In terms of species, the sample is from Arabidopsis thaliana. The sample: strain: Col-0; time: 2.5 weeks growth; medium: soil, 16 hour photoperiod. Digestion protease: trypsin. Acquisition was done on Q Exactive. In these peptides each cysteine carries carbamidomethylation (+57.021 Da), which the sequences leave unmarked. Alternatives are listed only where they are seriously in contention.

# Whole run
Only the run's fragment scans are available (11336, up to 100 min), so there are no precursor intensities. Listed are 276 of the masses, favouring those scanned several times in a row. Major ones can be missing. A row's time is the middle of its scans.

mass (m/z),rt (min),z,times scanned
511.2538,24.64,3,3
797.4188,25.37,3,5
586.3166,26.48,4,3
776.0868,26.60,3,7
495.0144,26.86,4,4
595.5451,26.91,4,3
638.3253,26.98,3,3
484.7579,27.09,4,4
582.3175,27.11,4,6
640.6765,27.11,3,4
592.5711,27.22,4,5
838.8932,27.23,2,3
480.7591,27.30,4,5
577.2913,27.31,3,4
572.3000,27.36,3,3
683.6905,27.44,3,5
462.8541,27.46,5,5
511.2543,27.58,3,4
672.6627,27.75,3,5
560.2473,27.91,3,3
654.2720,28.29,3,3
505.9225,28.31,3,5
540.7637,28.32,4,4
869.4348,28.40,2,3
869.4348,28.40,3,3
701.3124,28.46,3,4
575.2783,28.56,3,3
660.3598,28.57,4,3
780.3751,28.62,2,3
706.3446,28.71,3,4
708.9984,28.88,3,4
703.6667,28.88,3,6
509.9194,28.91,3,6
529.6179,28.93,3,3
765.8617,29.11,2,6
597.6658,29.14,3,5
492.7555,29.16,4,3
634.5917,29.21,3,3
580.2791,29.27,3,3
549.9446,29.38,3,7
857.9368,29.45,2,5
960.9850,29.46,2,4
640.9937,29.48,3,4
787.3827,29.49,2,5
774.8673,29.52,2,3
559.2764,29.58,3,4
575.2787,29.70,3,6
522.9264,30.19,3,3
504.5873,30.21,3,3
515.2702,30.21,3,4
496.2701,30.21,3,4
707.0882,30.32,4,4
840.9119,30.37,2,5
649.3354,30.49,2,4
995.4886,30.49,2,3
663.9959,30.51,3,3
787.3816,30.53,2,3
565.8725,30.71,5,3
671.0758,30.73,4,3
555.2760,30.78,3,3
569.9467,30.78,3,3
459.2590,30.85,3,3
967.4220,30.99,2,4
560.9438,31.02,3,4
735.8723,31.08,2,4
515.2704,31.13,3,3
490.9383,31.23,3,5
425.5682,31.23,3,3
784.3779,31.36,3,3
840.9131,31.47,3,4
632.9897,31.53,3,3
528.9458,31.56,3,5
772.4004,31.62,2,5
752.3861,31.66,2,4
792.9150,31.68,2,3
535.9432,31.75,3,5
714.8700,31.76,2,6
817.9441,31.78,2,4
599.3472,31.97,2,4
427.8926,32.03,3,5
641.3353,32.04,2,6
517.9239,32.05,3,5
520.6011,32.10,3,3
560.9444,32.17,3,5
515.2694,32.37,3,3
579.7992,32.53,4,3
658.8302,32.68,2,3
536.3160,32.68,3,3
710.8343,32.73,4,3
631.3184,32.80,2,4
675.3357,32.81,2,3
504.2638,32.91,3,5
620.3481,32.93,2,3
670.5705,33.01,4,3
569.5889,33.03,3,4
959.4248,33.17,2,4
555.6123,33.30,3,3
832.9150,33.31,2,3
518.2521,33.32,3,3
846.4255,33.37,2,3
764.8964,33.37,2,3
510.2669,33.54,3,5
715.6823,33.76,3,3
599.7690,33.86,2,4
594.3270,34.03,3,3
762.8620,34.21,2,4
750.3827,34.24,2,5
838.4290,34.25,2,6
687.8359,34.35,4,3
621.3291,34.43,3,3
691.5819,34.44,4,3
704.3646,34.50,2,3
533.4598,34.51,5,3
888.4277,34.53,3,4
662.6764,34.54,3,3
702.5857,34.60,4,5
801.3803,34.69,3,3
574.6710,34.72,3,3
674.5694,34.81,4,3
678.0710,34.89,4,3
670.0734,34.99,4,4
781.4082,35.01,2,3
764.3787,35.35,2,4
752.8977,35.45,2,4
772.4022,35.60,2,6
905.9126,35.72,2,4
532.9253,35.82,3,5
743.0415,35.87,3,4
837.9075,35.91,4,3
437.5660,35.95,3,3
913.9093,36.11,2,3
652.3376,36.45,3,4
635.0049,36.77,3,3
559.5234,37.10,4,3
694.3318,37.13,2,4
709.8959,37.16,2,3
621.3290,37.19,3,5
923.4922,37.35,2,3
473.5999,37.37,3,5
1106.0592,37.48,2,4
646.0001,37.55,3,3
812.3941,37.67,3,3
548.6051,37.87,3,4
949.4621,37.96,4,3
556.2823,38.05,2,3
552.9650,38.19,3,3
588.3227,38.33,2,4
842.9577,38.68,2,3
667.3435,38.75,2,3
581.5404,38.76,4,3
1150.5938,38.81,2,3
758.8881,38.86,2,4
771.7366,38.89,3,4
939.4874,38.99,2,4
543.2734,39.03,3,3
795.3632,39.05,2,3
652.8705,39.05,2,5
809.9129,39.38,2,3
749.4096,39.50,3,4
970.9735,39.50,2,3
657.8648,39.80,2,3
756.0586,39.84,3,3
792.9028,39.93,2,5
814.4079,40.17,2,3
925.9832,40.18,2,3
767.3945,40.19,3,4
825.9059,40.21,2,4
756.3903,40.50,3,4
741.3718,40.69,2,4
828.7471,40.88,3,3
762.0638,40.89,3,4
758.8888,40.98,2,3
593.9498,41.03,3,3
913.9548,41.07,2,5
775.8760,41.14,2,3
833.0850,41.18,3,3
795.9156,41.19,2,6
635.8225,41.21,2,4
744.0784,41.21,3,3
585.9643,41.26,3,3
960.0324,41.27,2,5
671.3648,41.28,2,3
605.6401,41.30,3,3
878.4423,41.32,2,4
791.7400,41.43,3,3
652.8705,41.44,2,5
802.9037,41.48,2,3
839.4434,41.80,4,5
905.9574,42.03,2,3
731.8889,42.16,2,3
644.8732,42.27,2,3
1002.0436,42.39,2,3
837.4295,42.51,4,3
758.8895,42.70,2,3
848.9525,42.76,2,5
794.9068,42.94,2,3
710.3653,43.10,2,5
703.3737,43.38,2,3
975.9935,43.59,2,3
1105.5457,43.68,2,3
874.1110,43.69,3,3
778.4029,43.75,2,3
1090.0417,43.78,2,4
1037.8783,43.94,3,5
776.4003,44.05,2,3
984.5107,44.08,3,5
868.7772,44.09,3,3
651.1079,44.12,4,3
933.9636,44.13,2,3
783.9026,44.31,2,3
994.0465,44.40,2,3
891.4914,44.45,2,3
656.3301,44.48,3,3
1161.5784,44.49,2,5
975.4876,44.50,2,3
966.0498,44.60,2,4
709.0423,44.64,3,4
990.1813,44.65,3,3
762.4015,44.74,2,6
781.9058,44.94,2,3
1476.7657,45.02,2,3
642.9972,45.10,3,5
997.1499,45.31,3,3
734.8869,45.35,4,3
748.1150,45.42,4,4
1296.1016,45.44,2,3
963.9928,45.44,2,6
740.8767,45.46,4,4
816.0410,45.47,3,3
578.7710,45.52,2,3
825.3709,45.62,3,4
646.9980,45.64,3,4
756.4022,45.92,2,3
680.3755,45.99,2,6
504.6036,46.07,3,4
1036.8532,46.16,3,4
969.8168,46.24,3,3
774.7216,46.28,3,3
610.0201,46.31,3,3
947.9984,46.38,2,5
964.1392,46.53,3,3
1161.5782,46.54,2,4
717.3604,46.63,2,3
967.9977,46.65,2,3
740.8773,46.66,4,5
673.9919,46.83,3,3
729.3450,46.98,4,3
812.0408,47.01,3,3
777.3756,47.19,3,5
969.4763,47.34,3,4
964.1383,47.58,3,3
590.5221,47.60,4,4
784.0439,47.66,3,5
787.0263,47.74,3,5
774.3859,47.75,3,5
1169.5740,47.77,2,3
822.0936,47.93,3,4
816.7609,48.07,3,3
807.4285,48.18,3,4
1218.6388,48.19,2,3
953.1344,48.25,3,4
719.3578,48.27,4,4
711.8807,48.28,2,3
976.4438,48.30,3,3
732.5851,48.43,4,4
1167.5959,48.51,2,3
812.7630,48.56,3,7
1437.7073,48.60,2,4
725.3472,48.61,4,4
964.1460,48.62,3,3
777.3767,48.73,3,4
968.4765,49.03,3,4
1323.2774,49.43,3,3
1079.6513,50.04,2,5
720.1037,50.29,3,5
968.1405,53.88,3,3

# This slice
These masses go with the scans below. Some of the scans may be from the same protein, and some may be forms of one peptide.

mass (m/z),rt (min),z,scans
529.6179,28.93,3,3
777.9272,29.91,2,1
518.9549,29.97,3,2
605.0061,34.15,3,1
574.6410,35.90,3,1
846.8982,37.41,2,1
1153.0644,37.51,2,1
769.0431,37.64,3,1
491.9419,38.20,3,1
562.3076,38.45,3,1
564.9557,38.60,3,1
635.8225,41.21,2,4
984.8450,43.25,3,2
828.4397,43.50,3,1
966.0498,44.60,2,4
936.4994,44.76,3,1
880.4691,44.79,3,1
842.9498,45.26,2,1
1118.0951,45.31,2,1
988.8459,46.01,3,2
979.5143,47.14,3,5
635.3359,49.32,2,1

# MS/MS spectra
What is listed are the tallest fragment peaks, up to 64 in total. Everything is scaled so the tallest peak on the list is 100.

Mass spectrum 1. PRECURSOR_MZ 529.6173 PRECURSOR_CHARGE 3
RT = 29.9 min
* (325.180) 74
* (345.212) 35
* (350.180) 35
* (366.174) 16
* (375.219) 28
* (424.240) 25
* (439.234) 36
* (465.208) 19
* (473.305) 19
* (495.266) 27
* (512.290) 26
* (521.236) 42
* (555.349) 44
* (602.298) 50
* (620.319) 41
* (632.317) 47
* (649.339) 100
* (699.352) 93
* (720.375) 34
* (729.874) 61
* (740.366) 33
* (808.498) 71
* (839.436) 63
Candidate: KPTANHVVFW(diox)VEK (85%)
Annotation: 649.339 [b6]; 325.180 [b6^2]; 839.436 [y6]; 729.874 [y12^2]; 632.317 [b6-NH3]; 620.319 [internal PTANHV]; 740.366 [y5]; 375.219 [y3]; 512.290 [b5]; 424.240 [b8^2]

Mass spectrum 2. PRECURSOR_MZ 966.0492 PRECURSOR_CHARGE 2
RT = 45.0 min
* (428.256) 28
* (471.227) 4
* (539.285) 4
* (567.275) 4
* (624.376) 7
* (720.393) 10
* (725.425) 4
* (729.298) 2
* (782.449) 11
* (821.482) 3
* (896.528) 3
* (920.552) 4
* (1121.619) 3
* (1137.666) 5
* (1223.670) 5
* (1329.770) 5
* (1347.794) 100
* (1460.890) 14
Candidate: GLANDLPLELIGTPVPPSK (90%)
Annotation: 1347.794 [y13]; 428.256 [y4]; 1460.890 [y14]; 782.449 [y8]; 624.376 [y6]; 1329.770 [y13-H2O]; 1137.666 [y11]; 725.425 [y7]; 471.227 [b5]; 567.275 [b6-NH3]

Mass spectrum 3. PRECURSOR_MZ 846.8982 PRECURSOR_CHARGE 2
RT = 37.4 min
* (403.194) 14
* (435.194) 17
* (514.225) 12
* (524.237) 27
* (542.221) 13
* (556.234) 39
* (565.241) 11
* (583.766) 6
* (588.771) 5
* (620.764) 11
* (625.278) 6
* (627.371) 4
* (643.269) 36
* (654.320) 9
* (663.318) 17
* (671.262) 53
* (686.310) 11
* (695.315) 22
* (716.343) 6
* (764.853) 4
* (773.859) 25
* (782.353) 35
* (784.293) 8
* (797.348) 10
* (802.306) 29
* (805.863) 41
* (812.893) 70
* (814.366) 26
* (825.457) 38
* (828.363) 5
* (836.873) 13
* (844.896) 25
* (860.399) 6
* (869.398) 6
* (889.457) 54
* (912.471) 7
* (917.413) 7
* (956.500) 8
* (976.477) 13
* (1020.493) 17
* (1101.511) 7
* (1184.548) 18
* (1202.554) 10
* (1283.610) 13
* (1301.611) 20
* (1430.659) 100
Candidate: GFSISSHGSGPSTVEPF (85%)
Annotation: 1430.659 [b15]; 1301.611 [b14]; 1184.548 [b13-H2O]; 1283.610 [b14-H2O]; 1202.554 [b13]; 1101.511 [b12]; 917.413 [b10]; 716.343 [b7]; 860.399 [b9]

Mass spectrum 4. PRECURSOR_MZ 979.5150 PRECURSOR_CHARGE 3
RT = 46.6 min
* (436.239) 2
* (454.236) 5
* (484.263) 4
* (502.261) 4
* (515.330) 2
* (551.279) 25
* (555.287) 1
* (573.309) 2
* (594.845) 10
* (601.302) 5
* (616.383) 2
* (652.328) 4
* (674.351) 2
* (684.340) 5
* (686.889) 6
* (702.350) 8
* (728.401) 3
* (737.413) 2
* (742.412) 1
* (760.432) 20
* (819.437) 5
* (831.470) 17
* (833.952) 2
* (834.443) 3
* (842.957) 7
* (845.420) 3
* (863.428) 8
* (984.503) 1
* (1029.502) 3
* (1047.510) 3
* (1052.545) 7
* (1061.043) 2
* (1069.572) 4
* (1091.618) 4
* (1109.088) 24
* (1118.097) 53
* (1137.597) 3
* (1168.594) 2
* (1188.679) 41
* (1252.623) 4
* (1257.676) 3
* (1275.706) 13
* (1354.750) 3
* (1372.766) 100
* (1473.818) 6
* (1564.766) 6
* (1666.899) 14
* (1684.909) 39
Candidate: EAPVGFTPPQLDPNTPSPIFAGSTGGLLR (99%)
Annotation: 1372.766 [y14]; 1118.097 [y22^2]; 1188.679 [y12]; 1684.909 [y17]; 1109.088 [y22-H2O^2]; 760.432 [y8]; 831.470 [y9]; 1666.899 [y17-H2O]; 1275.706 [y13]; 594.845 [y12^2]; 702.350 [b7]; 842.957 [y17^2]; 1473.818 [y15]; 686.889 [y14^2]; 1564.766 [b15]; 454.236 [b5]; 684.340 [b7-H2O]; 601.302 [b6]; 1252.623 [b12]; 1069.572 [y21^2]; 1091.618 [y11]; 1137.597 [b11]; 834.443 [y17-NH3^2]; 1354.750 [y14-H2O]; 728.401 [y15-H2O^2]; 737.413 [y15^2]; 616.383 [y6]; 833.952 [y17-H2O^2]; 1061.043 [y21-NH3^2]; 515.330 [y5]; 674.351 [a7]; 573.309 [a6]; 742.412 [y8-H2O]

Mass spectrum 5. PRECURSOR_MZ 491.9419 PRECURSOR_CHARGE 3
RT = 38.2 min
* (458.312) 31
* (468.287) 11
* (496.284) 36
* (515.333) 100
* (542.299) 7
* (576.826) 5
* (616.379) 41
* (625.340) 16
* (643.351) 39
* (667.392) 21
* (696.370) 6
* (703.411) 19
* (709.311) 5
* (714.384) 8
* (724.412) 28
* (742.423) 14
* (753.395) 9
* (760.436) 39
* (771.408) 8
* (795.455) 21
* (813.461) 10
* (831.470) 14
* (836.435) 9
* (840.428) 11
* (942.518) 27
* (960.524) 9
Relative to scan 4, the neutral mass is about 1462.72 Da lighter. Recurring here: scan 4's y5, y6, y8 and y9.
Candidate: TPSPIFAGSTGGLLR (99%)
Annotation: 515.333 [y5]; 616.379 [y6]; 643.351 [b6]; 760.436 [y8]; 496.284 [b5]; 458.312 [y4]; 703.411 [y7]; 625.340 [b6-H2O]; 831.470 [y9]; 742.423 [y8-H2O]; 468.287 [a5]; 840.428 [b9-H2O]; 813.461 [y9-H2O]; 753.395 [b8-H2O]; 960.524 [y10-H2O]; 771.408 [b8]; 714.384 [b7]; 542.299 [internal PSPIF]; 696.370 [b7-H2O]

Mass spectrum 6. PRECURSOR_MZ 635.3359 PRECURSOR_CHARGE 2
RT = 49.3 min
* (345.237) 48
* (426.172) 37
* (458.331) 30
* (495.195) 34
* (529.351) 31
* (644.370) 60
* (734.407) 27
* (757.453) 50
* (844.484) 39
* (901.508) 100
Candidate: (pyro)-QAWGSLDALIGR (90%)
Annotation: 901.508 [y9]; 644.370 [y6]; 757.453 [y7]; 844.484 [y8]; 426.172 [b4]; 495.195 [b5-H2O]

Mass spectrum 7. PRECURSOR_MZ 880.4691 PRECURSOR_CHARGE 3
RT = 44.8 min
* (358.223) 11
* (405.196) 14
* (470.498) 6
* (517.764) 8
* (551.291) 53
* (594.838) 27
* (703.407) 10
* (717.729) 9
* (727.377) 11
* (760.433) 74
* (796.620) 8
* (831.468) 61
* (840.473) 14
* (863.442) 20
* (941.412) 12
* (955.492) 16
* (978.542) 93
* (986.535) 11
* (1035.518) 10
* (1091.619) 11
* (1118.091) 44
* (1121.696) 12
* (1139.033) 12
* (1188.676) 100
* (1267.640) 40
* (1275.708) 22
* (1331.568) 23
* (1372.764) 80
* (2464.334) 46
Relative to scan 4, this peptide measures about 297.14 Da lighter. Recurring here: that scan's y8, y9, y11, y12, y12^2, y13, y14 and y22^2. Moved by the same mass: that scan's b11 to 840.473 (b8 here), b12 to 955.492 (b9 here), b15 to 1267.640 (b12 here).
Candidate: VGFTPPQLDPNTPSPIFAGSTGGLLR (90%)
Annotation: 1188.676 [y12]; 978.542 [y10]; 1372.764 [y14]; 760.433 [y8]; 831.468 [y9]; 1118.091 [y22^2]; 1267.640 [b12]; 594.838 [y12^2]; 1275.708 [y13]; 955.492 [b9]; 840.473 [b8]; 727.377 [b7]; 1091.619 [y11]; 1035.518 [b10-NH3]; 703.407 [y7]

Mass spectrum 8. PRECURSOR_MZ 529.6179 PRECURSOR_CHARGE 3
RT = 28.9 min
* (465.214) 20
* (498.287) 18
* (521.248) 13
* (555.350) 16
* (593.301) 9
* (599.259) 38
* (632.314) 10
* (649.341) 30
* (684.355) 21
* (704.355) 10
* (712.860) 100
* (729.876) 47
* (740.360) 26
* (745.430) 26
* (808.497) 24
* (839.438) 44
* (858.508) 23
Candidate: KPTANHVVFW(diox)VEK (40%)
Annotation: 729.876 [y12^2]; 839.438 [y6]; 649.341 [b6]; 740.360 [y5]; 465.214 [internal VFW(diox)]; 521.248 [internal PTANH]; 632.314 [b6-NH3]; 593.301 [y4]

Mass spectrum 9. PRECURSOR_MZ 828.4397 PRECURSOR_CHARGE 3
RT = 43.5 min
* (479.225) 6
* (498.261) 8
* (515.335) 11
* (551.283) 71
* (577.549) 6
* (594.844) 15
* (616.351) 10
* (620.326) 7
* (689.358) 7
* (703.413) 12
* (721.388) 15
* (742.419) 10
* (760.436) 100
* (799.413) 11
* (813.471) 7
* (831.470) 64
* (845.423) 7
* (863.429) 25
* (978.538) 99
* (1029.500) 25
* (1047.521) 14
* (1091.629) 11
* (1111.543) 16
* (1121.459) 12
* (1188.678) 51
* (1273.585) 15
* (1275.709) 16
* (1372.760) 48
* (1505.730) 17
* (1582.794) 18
Relative to scan 7, the neutral mass is about 156.09 Da lighter. Recurring here: scan 7's y8, y9, y10, y11, y12, y12^2, y13 and y14. Shifted by that mass: that scan's b9 to 799.413 (b7 here), b12 to 1111.543 (b10 here).
Candidate: FTPPQLDPNTPSPIFAGSTGGLLR (90%)
Annotation: 760.436 [y8]; 978.538 [y10]; 551.283 [internal PPQLD]; 831.470 [y9]; 1188.678 [y12]; 1372.760 [y14]; 1275.709 [y13]; 1111.543 [b10]; 594.844 [y12^2]; 703.413 [y7]; 515.335 [y5]; 799.413 [b7]; 1091.629 [y11]; 742.419 [y8-H2O]; 813.471 [y9-H2O]

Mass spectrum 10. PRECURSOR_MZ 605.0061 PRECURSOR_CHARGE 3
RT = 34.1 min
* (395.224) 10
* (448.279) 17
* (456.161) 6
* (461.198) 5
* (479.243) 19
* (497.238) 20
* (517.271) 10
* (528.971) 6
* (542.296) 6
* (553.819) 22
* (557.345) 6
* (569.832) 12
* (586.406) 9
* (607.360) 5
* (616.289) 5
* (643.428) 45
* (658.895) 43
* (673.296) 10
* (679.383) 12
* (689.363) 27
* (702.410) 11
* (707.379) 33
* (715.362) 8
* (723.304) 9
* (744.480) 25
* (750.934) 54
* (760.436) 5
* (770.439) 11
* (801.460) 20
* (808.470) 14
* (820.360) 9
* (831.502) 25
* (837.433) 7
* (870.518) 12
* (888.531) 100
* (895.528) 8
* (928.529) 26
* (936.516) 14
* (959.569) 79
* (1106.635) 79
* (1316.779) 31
Candidate: PNTPSPIFAGSTGGLLRK (99%)
Annotation: 888.531 [y9]; 959.569 [y10]; 1106.635 [y11]; 750.934 [y15^2]; 643.428 [y6]; 658.895 [y13^2]; 707.379 [b7]; 1316.779 [y13]; 689.363 [b7-H2O]; 744.480 [y7]; 831.502 [y8]; 553.819 [y11^2]; 497.238 [b5]; 801.460 [y16^2]; 679.383 [a7]; 870.518 [y9-H2O]; 702.410 [y14^2]; 586.406 [y5]; 837.433 [b8-NH3]

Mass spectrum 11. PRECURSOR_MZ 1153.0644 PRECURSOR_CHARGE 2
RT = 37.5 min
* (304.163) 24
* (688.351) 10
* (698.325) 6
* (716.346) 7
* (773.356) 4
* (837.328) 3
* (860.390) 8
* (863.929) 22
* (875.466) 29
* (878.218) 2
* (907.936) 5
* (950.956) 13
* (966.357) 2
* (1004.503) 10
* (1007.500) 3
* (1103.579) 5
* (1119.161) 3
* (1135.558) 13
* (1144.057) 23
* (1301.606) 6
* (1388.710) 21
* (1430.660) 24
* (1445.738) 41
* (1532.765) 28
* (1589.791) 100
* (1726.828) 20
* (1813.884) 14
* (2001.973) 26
Compared with scan 3, this peptide measures about 612.33 Da heavier. The peaks in common include scan 3's b7, b9, b14 and b15.
Candidate: GFSISSHGSGPSTVEPFLVDER (99%)
Annotation: 1589.791 [y15]; 1445.738 [y13]; 875.466 [y7]; 1532.765 [y14]; 2001.973 [b20]; 1430.660 [b15]; 304.163 [y2]; 1144.057 [precursor-H2O^2]; 863.929 [y16^2]; 1388.710 [y12]; 1726.828 [y16]; 1813.884 [y17]; 950.956 [y18^2]; 1004.503 [y8]; 860.390 [b9]; 716.346 [b7]; 1301.606 [b14]; 698.325 [b7-H2O]; 1103.579 [y9]; 773.356 [b8]; 1007.500 [y19^2]

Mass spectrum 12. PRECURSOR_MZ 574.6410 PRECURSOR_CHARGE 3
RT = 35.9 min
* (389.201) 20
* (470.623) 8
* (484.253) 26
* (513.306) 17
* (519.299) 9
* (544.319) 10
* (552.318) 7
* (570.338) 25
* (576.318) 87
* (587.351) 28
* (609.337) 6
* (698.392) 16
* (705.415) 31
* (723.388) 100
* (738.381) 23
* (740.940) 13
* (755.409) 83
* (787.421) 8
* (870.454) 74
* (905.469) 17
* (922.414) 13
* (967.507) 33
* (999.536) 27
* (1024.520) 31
Candidate: KLEAAGQGPFFGFQPK (90%)
Annotation: 723.388 [y6]; 576.318 [y5]; 755.409 [b8]; 870.454 [y7]; 967.507 [y8]; 1024.520 [y9]; 999.536 [b10]; 484.253 [y8^2]; 570.338 [b6]; 738.381 [b8-NH3]; 513.306 [b5]; 698.392 [b7]; 519.299 [y4]; 552.318 [b6-H2O]

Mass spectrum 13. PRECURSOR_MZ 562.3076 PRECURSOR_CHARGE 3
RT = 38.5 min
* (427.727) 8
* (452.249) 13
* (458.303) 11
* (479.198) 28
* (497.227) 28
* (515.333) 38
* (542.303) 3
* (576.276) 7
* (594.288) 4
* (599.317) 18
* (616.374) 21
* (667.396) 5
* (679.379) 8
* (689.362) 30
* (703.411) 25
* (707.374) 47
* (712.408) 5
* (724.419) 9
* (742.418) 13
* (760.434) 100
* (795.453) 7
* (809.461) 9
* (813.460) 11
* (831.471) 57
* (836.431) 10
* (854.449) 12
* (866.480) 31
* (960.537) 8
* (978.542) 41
Against scan 10, the neutral mass is about 128.10 Da lighter. Shared peaks include scan 10's b5 and b7. Shifted by that mass: scan 10's y5 to 458.303 (y4 here), y6 to 515.333 (y5 here), y7 to 616.374 (y6 here), y8 to 703.411 (y7 here), y9 to 760.434 (y8 here).
Candidate: PNTPSPIFAGSTGGLLR (99%)
Annotation: 760.434 [y8]; 831.471 [y9]; 707.374 [b7]; 978.542 [y10]; 515.333 [y5]; 689.362 [b7-H2O]; 497.227 [b5]; 703.411 [y7]; 616.374 [y6]; 742.418 [y8-H2O]; 854.449 [b8]; 458.303 [y4]; 813.460 [y9-H2O]; 836.431 [b8-H2O]; 960.537 [y10-H2O]; 679.379 [a7]; 576.276 [b6-H2O]; 594.288 [b6]; 542.303 [internal PSPIF]

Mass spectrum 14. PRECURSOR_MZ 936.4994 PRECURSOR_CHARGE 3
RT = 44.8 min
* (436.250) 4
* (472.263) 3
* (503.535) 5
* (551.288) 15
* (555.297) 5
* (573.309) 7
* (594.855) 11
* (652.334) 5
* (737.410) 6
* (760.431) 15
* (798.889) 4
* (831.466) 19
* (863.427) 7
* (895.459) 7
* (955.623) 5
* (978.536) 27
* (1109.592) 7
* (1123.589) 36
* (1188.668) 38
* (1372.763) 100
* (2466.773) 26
Against scan 4, this peptide measures about 129.05 Da lighter. Shared peaks include scan 4's y8, y9, y12, y14 and y15^2. Moved by the same mass: scan 4's b6 to 472.263 (b5 here), b7 to 573.309 (b6 here), b12 to 1123.589 (b11 here).
Candidate: APVGFTPPQLDPNTPSPIFAGSTGGLLR (90%)
Annotation: 1372.763 [y14]; 1188.668 [y12]; 1123.589 [b11]; 978.536 [y10]; 831.466 [y9]; 760.431 [y8]; 573.309 [b6]; 1109.592 [y22-NH3^2]; 895.459 [b9]; 737.410 [y15^2]; 652.334 [b7-H2O]; 555.297 [b6-H2O]; 472.263 [b5]

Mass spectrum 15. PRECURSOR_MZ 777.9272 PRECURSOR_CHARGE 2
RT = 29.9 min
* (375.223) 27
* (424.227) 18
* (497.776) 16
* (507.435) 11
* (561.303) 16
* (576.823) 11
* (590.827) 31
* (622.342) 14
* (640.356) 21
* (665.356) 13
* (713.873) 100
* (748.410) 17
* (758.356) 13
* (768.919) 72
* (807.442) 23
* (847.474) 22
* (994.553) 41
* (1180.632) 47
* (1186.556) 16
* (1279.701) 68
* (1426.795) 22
Compared with scan 1, this peptide measures about 31.99 Da lighter. Shared peaks include that scan's y3. Moved by the same mass, divided by the ion's charge: scan 1's y6 to 807.442, y12^2 to 713.873.
Candidate: KPTANHVVFWVEK (99%)
Annotation: 713.873 [y12^2]; 768.919 [precursor-H2O^2]; 1279.701 [b11]; 1180.632 [b10]; 994.553 [b9]; 590.827 [b10^2]; 375.223 [y3]; 807.442 [y6]; 847.474 [b8]; 640.356 [b11^2]; 748.410 [b7]; 561.303 [y4]; 497.776 [b9^2]; 665.356 [y11^2]

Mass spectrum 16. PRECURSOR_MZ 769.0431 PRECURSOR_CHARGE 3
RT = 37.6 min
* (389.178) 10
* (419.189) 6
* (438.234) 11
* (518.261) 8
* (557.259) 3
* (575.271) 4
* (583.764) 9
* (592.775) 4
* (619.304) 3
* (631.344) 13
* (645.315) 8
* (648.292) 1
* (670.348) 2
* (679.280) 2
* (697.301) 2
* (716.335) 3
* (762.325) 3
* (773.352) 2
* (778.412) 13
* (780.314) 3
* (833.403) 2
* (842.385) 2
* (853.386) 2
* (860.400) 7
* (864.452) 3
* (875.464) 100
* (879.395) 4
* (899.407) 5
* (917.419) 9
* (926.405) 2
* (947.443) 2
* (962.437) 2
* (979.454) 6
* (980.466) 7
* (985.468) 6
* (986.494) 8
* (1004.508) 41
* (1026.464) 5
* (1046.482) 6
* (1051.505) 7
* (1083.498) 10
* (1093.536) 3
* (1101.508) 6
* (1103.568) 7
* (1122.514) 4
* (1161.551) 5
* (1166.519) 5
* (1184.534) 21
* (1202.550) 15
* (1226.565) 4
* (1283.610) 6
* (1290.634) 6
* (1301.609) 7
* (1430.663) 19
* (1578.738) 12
The same neutral mass as scan 11, in a different charge state and at about the same time. Shared peaks include scan 11's b7, b8, b9, b14, b15, y7, y8 and y9.
Candidate: GFSISSHGSGPSTVEPFLVDER (99%)
Annotation: 875.464 [y7]; 1004.508 [y8]; 1184.534 [b13-H2O]; 1430.663 [b15]; 1202.550 [b13]; 631.344 [y5]; 778.412 [y6]; 438.234 [y7^2]; 1083.498 [b12-H2O]; 917.419 [b10]; 986.494 [y8-H2O]; 518.261 [y4]; 1103.568 [y9]; 1301.609 [b14]; 860.400 [b9]; 1283.610 [b14-H2O]; 419.189 [y3]; 1101.508 [b12]; 899.407 [b10-H2O]; 592.775 [b13-H2O^2]; 716.335 [b7]; 773.352 [b8]; 842.385 [b9-H2O]

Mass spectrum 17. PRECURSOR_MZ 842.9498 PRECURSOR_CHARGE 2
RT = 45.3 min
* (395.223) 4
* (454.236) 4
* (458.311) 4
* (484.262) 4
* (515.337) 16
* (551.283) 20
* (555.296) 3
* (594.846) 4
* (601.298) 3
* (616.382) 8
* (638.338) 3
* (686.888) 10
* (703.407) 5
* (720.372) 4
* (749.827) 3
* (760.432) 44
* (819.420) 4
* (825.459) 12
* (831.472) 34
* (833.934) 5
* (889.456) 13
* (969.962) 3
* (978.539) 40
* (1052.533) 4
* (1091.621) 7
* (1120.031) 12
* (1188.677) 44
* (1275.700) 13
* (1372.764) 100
The same neutral mass as scan 13, in a different charge state, but 7 min later. Shared peaks include scan 13's y4, y5, y6, y7, y8, y9 and y10.
Candidate: PNTPSPIFAGSTGGLLR (90%)
Annotation: 1372.764 [y14]; 760.432 [y8]; 1188.677 [y12]; 978.539 [y10]; 831.472 [y9]; 515.337 [y5]; 1275.700 [y13]; 686.888 [y14^2]; 616.382 [y6]; 1091.621 [y11]; 703.407 [y7]; 594.846 [y12^2]; 458.311 [y4]

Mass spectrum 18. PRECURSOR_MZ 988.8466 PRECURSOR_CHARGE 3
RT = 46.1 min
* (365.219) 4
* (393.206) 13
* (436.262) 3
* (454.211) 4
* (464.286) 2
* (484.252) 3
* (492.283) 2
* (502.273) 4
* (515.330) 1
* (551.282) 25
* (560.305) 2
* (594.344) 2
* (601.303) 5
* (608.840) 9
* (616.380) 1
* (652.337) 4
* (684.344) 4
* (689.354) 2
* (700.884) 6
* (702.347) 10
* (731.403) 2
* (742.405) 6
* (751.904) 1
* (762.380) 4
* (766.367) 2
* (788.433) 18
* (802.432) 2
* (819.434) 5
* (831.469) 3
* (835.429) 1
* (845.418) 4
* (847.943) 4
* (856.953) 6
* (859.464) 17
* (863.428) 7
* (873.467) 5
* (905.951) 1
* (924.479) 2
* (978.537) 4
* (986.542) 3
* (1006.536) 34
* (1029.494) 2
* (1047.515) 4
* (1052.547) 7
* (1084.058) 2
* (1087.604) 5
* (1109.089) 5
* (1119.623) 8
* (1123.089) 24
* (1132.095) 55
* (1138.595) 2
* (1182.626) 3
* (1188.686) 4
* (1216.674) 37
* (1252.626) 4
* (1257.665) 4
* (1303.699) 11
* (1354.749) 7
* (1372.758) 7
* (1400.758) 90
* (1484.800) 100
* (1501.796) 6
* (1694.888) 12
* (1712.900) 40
Compared with scan 4, this peptide measures about 27.99 Da heavier. Shared peaks include scan 4's b6, b7, b12, y5 and y6. Shifted by that mass, divided by the ion's charge: that scan's y8 to 788.433, y9 to 859.464, y11 to 1119.623, y12 to 1216.674, y12^2 to 608.840.
Candidate: EAPVGFTPPQLDPNTPSPIFAGS(fo)TGGLLR (90%)
Annotation: 1484.800 [y15-NH3]; 1400.758 [y14]; 1132.095 [y22^2]; 1712.900 [y17]; 1216.674 [y12]; 1006.536 [y10]; 551.282 [internal PPQLD]; 1123.089 [y22-H2O^2]; 788.433 [y8]; 859.464 [y9]; 1694.888 [y17-H2O]; 1303.699 [y13]; 702.347 [b7]; 608.840 [y12^2]; 1119.623 [y11]; 700.884 [y14^2]; 742.405 [y15-H2O^2]; 856.953 [y17^2]; 1501.796 [y15]; 601.303 [b6]; 684.344 [b7-H2O]; 1252.626 [b12]; 847.943 [y17-H2O^2]; 1182.626 [y23^2]; 560.305 [y11^2]; 731.403 [y7]; 616.380 [y6]; 905.951 [y18-NH3^2]; 515.330 [y5]

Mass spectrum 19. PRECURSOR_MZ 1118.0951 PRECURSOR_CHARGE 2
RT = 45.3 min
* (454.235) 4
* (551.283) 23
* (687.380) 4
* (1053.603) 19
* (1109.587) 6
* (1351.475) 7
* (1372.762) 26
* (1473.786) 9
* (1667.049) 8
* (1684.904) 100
Against scan 4, this peptide measures about 701.35 Da lighter. The peaks in common include that scan's y14 and y17. Shifted by that mass: that scan's b12 to 551.283 (b5 here).
Candidate: PPQLDPNTPSPIFAGSTGGLLR (60%)
Annotation: 1684.904 [y17]; 1372.762 [y14]; 551.283 [b5]; 1473.786 [y15]; 1109.587 [precursor-NH3^2]

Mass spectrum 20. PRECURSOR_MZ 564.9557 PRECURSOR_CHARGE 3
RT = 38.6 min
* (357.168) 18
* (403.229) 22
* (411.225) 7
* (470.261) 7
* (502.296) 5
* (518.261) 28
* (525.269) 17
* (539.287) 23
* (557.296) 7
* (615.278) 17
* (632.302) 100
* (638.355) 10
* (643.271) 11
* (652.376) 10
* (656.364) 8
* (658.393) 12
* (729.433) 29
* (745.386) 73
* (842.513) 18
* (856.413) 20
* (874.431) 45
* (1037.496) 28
Candidate: VQELSVYEINDLDR (99%)
Annotation: 632.302 [y5]; 745.386 [y6]; 874.431 [y7]; 518.261 [y4]; 1037.496 [y8]; 539.287 [b5-H2O]; 403.229 [y3]; 856.413 [y7-H2O]; 615.278 [y5-NH3]; 638.355 [b6-H2O]; 656.364 [b6]; 470.261 [b4]; 557.296 [b5]

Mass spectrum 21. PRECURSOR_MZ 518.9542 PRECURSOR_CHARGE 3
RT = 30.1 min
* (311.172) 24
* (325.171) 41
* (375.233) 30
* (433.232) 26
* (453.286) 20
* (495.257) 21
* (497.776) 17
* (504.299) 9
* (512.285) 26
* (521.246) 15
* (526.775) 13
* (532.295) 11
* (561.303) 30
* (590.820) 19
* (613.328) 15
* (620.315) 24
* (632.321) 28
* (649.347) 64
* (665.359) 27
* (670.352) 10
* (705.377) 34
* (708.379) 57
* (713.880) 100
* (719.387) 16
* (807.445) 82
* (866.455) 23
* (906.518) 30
The same neutral mass as scan 15, in a different charge state and at about the same time. The peaks in common include scan 15's b9^2, b10^2, y3, y4, y6, y11^2 and y12^2.
Candidate: KPTANHVVFWVEK (99%)
Annotation: 713.880 [y12^2]; 807.445 [y6]; 649.347 [b6]; 708.379 [y5]; 325.171 [b6^2]; 705.377 [y12-NH3^2]; 906.518 [y7]; 375.233 [y3]; 561.303 [y4]; 632.321 [b6-NH3]; 665.359 [y11^2]; 512.285 [b5]; 620.315 [internal PTANHV]; 495.257 [b5-NH3]; 590.820 [b10^2]; 497.776 [b9^2]; 521.246 [internal PTANH]; 532.295 [internal VVFW]

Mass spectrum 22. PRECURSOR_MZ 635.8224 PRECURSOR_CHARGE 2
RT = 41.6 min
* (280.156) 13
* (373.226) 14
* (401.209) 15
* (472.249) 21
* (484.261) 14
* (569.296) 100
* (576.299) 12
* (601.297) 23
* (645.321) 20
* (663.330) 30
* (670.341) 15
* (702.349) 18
Candidate: EAPVGFTPPQLD (80%)
Annotation: 569.296 [y5]; 601.297 [b6]; 472.249 [y4]; 702.349 [b7]; 670.341 [y6]

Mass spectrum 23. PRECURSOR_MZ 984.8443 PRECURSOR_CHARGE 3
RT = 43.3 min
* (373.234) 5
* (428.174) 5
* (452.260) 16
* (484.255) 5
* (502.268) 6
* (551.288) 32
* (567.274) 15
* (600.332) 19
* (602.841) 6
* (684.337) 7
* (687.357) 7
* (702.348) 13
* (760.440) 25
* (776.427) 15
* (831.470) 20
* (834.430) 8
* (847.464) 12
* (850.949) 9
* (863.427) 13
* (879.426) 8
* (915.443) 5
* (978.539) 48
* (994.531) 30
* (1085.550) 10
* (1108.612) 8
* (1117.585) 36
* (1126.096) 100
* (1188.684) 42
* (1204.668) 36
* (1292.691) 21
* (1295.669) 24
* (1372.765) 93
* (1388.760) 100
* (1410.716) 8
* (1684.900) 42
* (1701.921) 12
Candidate: EAPVGFTPPQLDPNTPSP(ox)IFAGSTGGLLR (25%)
Annotation: 1388.760 [y14]; 1126.096 [y22^2]; 978.539 [y10]; 1204.668 [y12]; 1117.585 [y22-NH3^2]; 551.288 [internal PPQLD]; 760.440 [y8]; 831.470 [y9]; 702.348 [b7]; 850.949 [y17^2]; 684.337 [b7-H2O]; 502.268 [internal PVGFT]; 602.841 [y12^2]

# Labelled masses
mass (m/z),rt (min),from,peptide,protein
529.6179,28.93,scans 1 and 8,KPTANHVVFW(diox)VEK,DUF2996 family protein (A0A178VV90)
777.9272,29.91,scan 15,KPTANHVVFWVEK,DUF2996 family protein (A0A178VV90)
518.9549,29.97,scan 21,KPTANHVVFWVEK,DUF2996 family protein (A0A178VV90)
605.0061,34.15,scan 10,PNTPSPIFAGSTGGLLRK,psaD1 (or a close relative)
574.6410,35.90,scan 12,KLEAAGQGPFFGFQPK,OHP2
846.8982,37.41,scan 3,GFSISSHGSGPSTVEPF,DUF2996 family protein (A0A178VV90)
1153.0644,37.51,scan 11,GFSISSHGSGPSTVEPFLVDER,DUF2996 family protein (A0A178VV90)
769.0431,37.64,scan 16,GFSISSHGSGPSTVEPFLVDER,DUF2996 family protein (A0A178VV90)
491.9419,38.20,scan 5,TPSPIFAGSTGGLLR,psaD1 (or a close relative)
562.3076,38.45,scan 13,PNTPSPIFAGSTGGLLR,psaD1 (or a close relative)
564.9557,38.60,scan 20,VQELSVYEINDLDR,AOC1
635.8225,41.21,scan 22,EAPVGFTPPQLD (uncertain),"psaD1 (or a close relative), if the peptide is right"
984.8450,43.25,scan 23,EAPVGFTPPQLDPNTPSP(ox)IFAGSTGGLLR (only a guess),"psaD1 (or a close relative), if the peptide is right"
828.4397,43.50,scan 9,FTPPQLDPNTPSPIFAGSTGGLLR,psaD1 (or a close relative)
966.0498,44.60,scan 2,GLANDLPLELIGTPVPPSK,AOC1
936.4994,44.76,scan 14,APVGFTPPQLDPNTPSPIFAGSTGGLLR,psaD1 (or a close relative)
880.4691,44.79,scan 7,VGFTPPQLDPNTPSPIFAGSTGGLLR,psaD1 (or a close relative)
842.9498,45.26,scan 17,PNTPSPIFAGSTGGLLR,psaD1 (or a close relative)
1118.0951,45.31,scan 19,PPQLDPNTPSPIFAGSTGGLLR (uncertain),"psaD1 (or a close relative), if the peptide is right"
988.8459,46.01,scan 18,EAPVGFTPPQLDPNTPSPIFAGS(fo)TGGLLR,psaD1 (or a close relative)
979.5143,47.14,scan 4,EAPVGFTPPQLDPNTPSPIFAGSTGGLLR,psaD1 (or a close relative)
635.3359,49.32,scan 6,(pyro)-QAWGSLDALIGR,LSH10 (or a close relative)

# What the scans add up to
- Scans 1, 3, 11, 15, 16 and 21: 3 peptides of DUF2996 family protein (AXX17_At2g03080, A0A178VV90). These scans cover residues 151-185 of its 198 residues. Scan 8 may belong here too.
- Scans 2 and 20: 2 peptides of Allene oxide cyclase 1, chloroplastic (AOC1, Q9LS03). These scans cover residues 82-95 and 214-232 of its 254 residues.
- Scans 4, 5, 7, 9, 10, 13, 14, 17 and 18: 7 peptides of Photosystem I reaction center subunit II-1, chloroplastic (psaD1, Q9S7H1). These scans cover residues 62-91 of its 208 residues. Each could also come from a close relative. Scans 19, 22 and 23 may belong here too.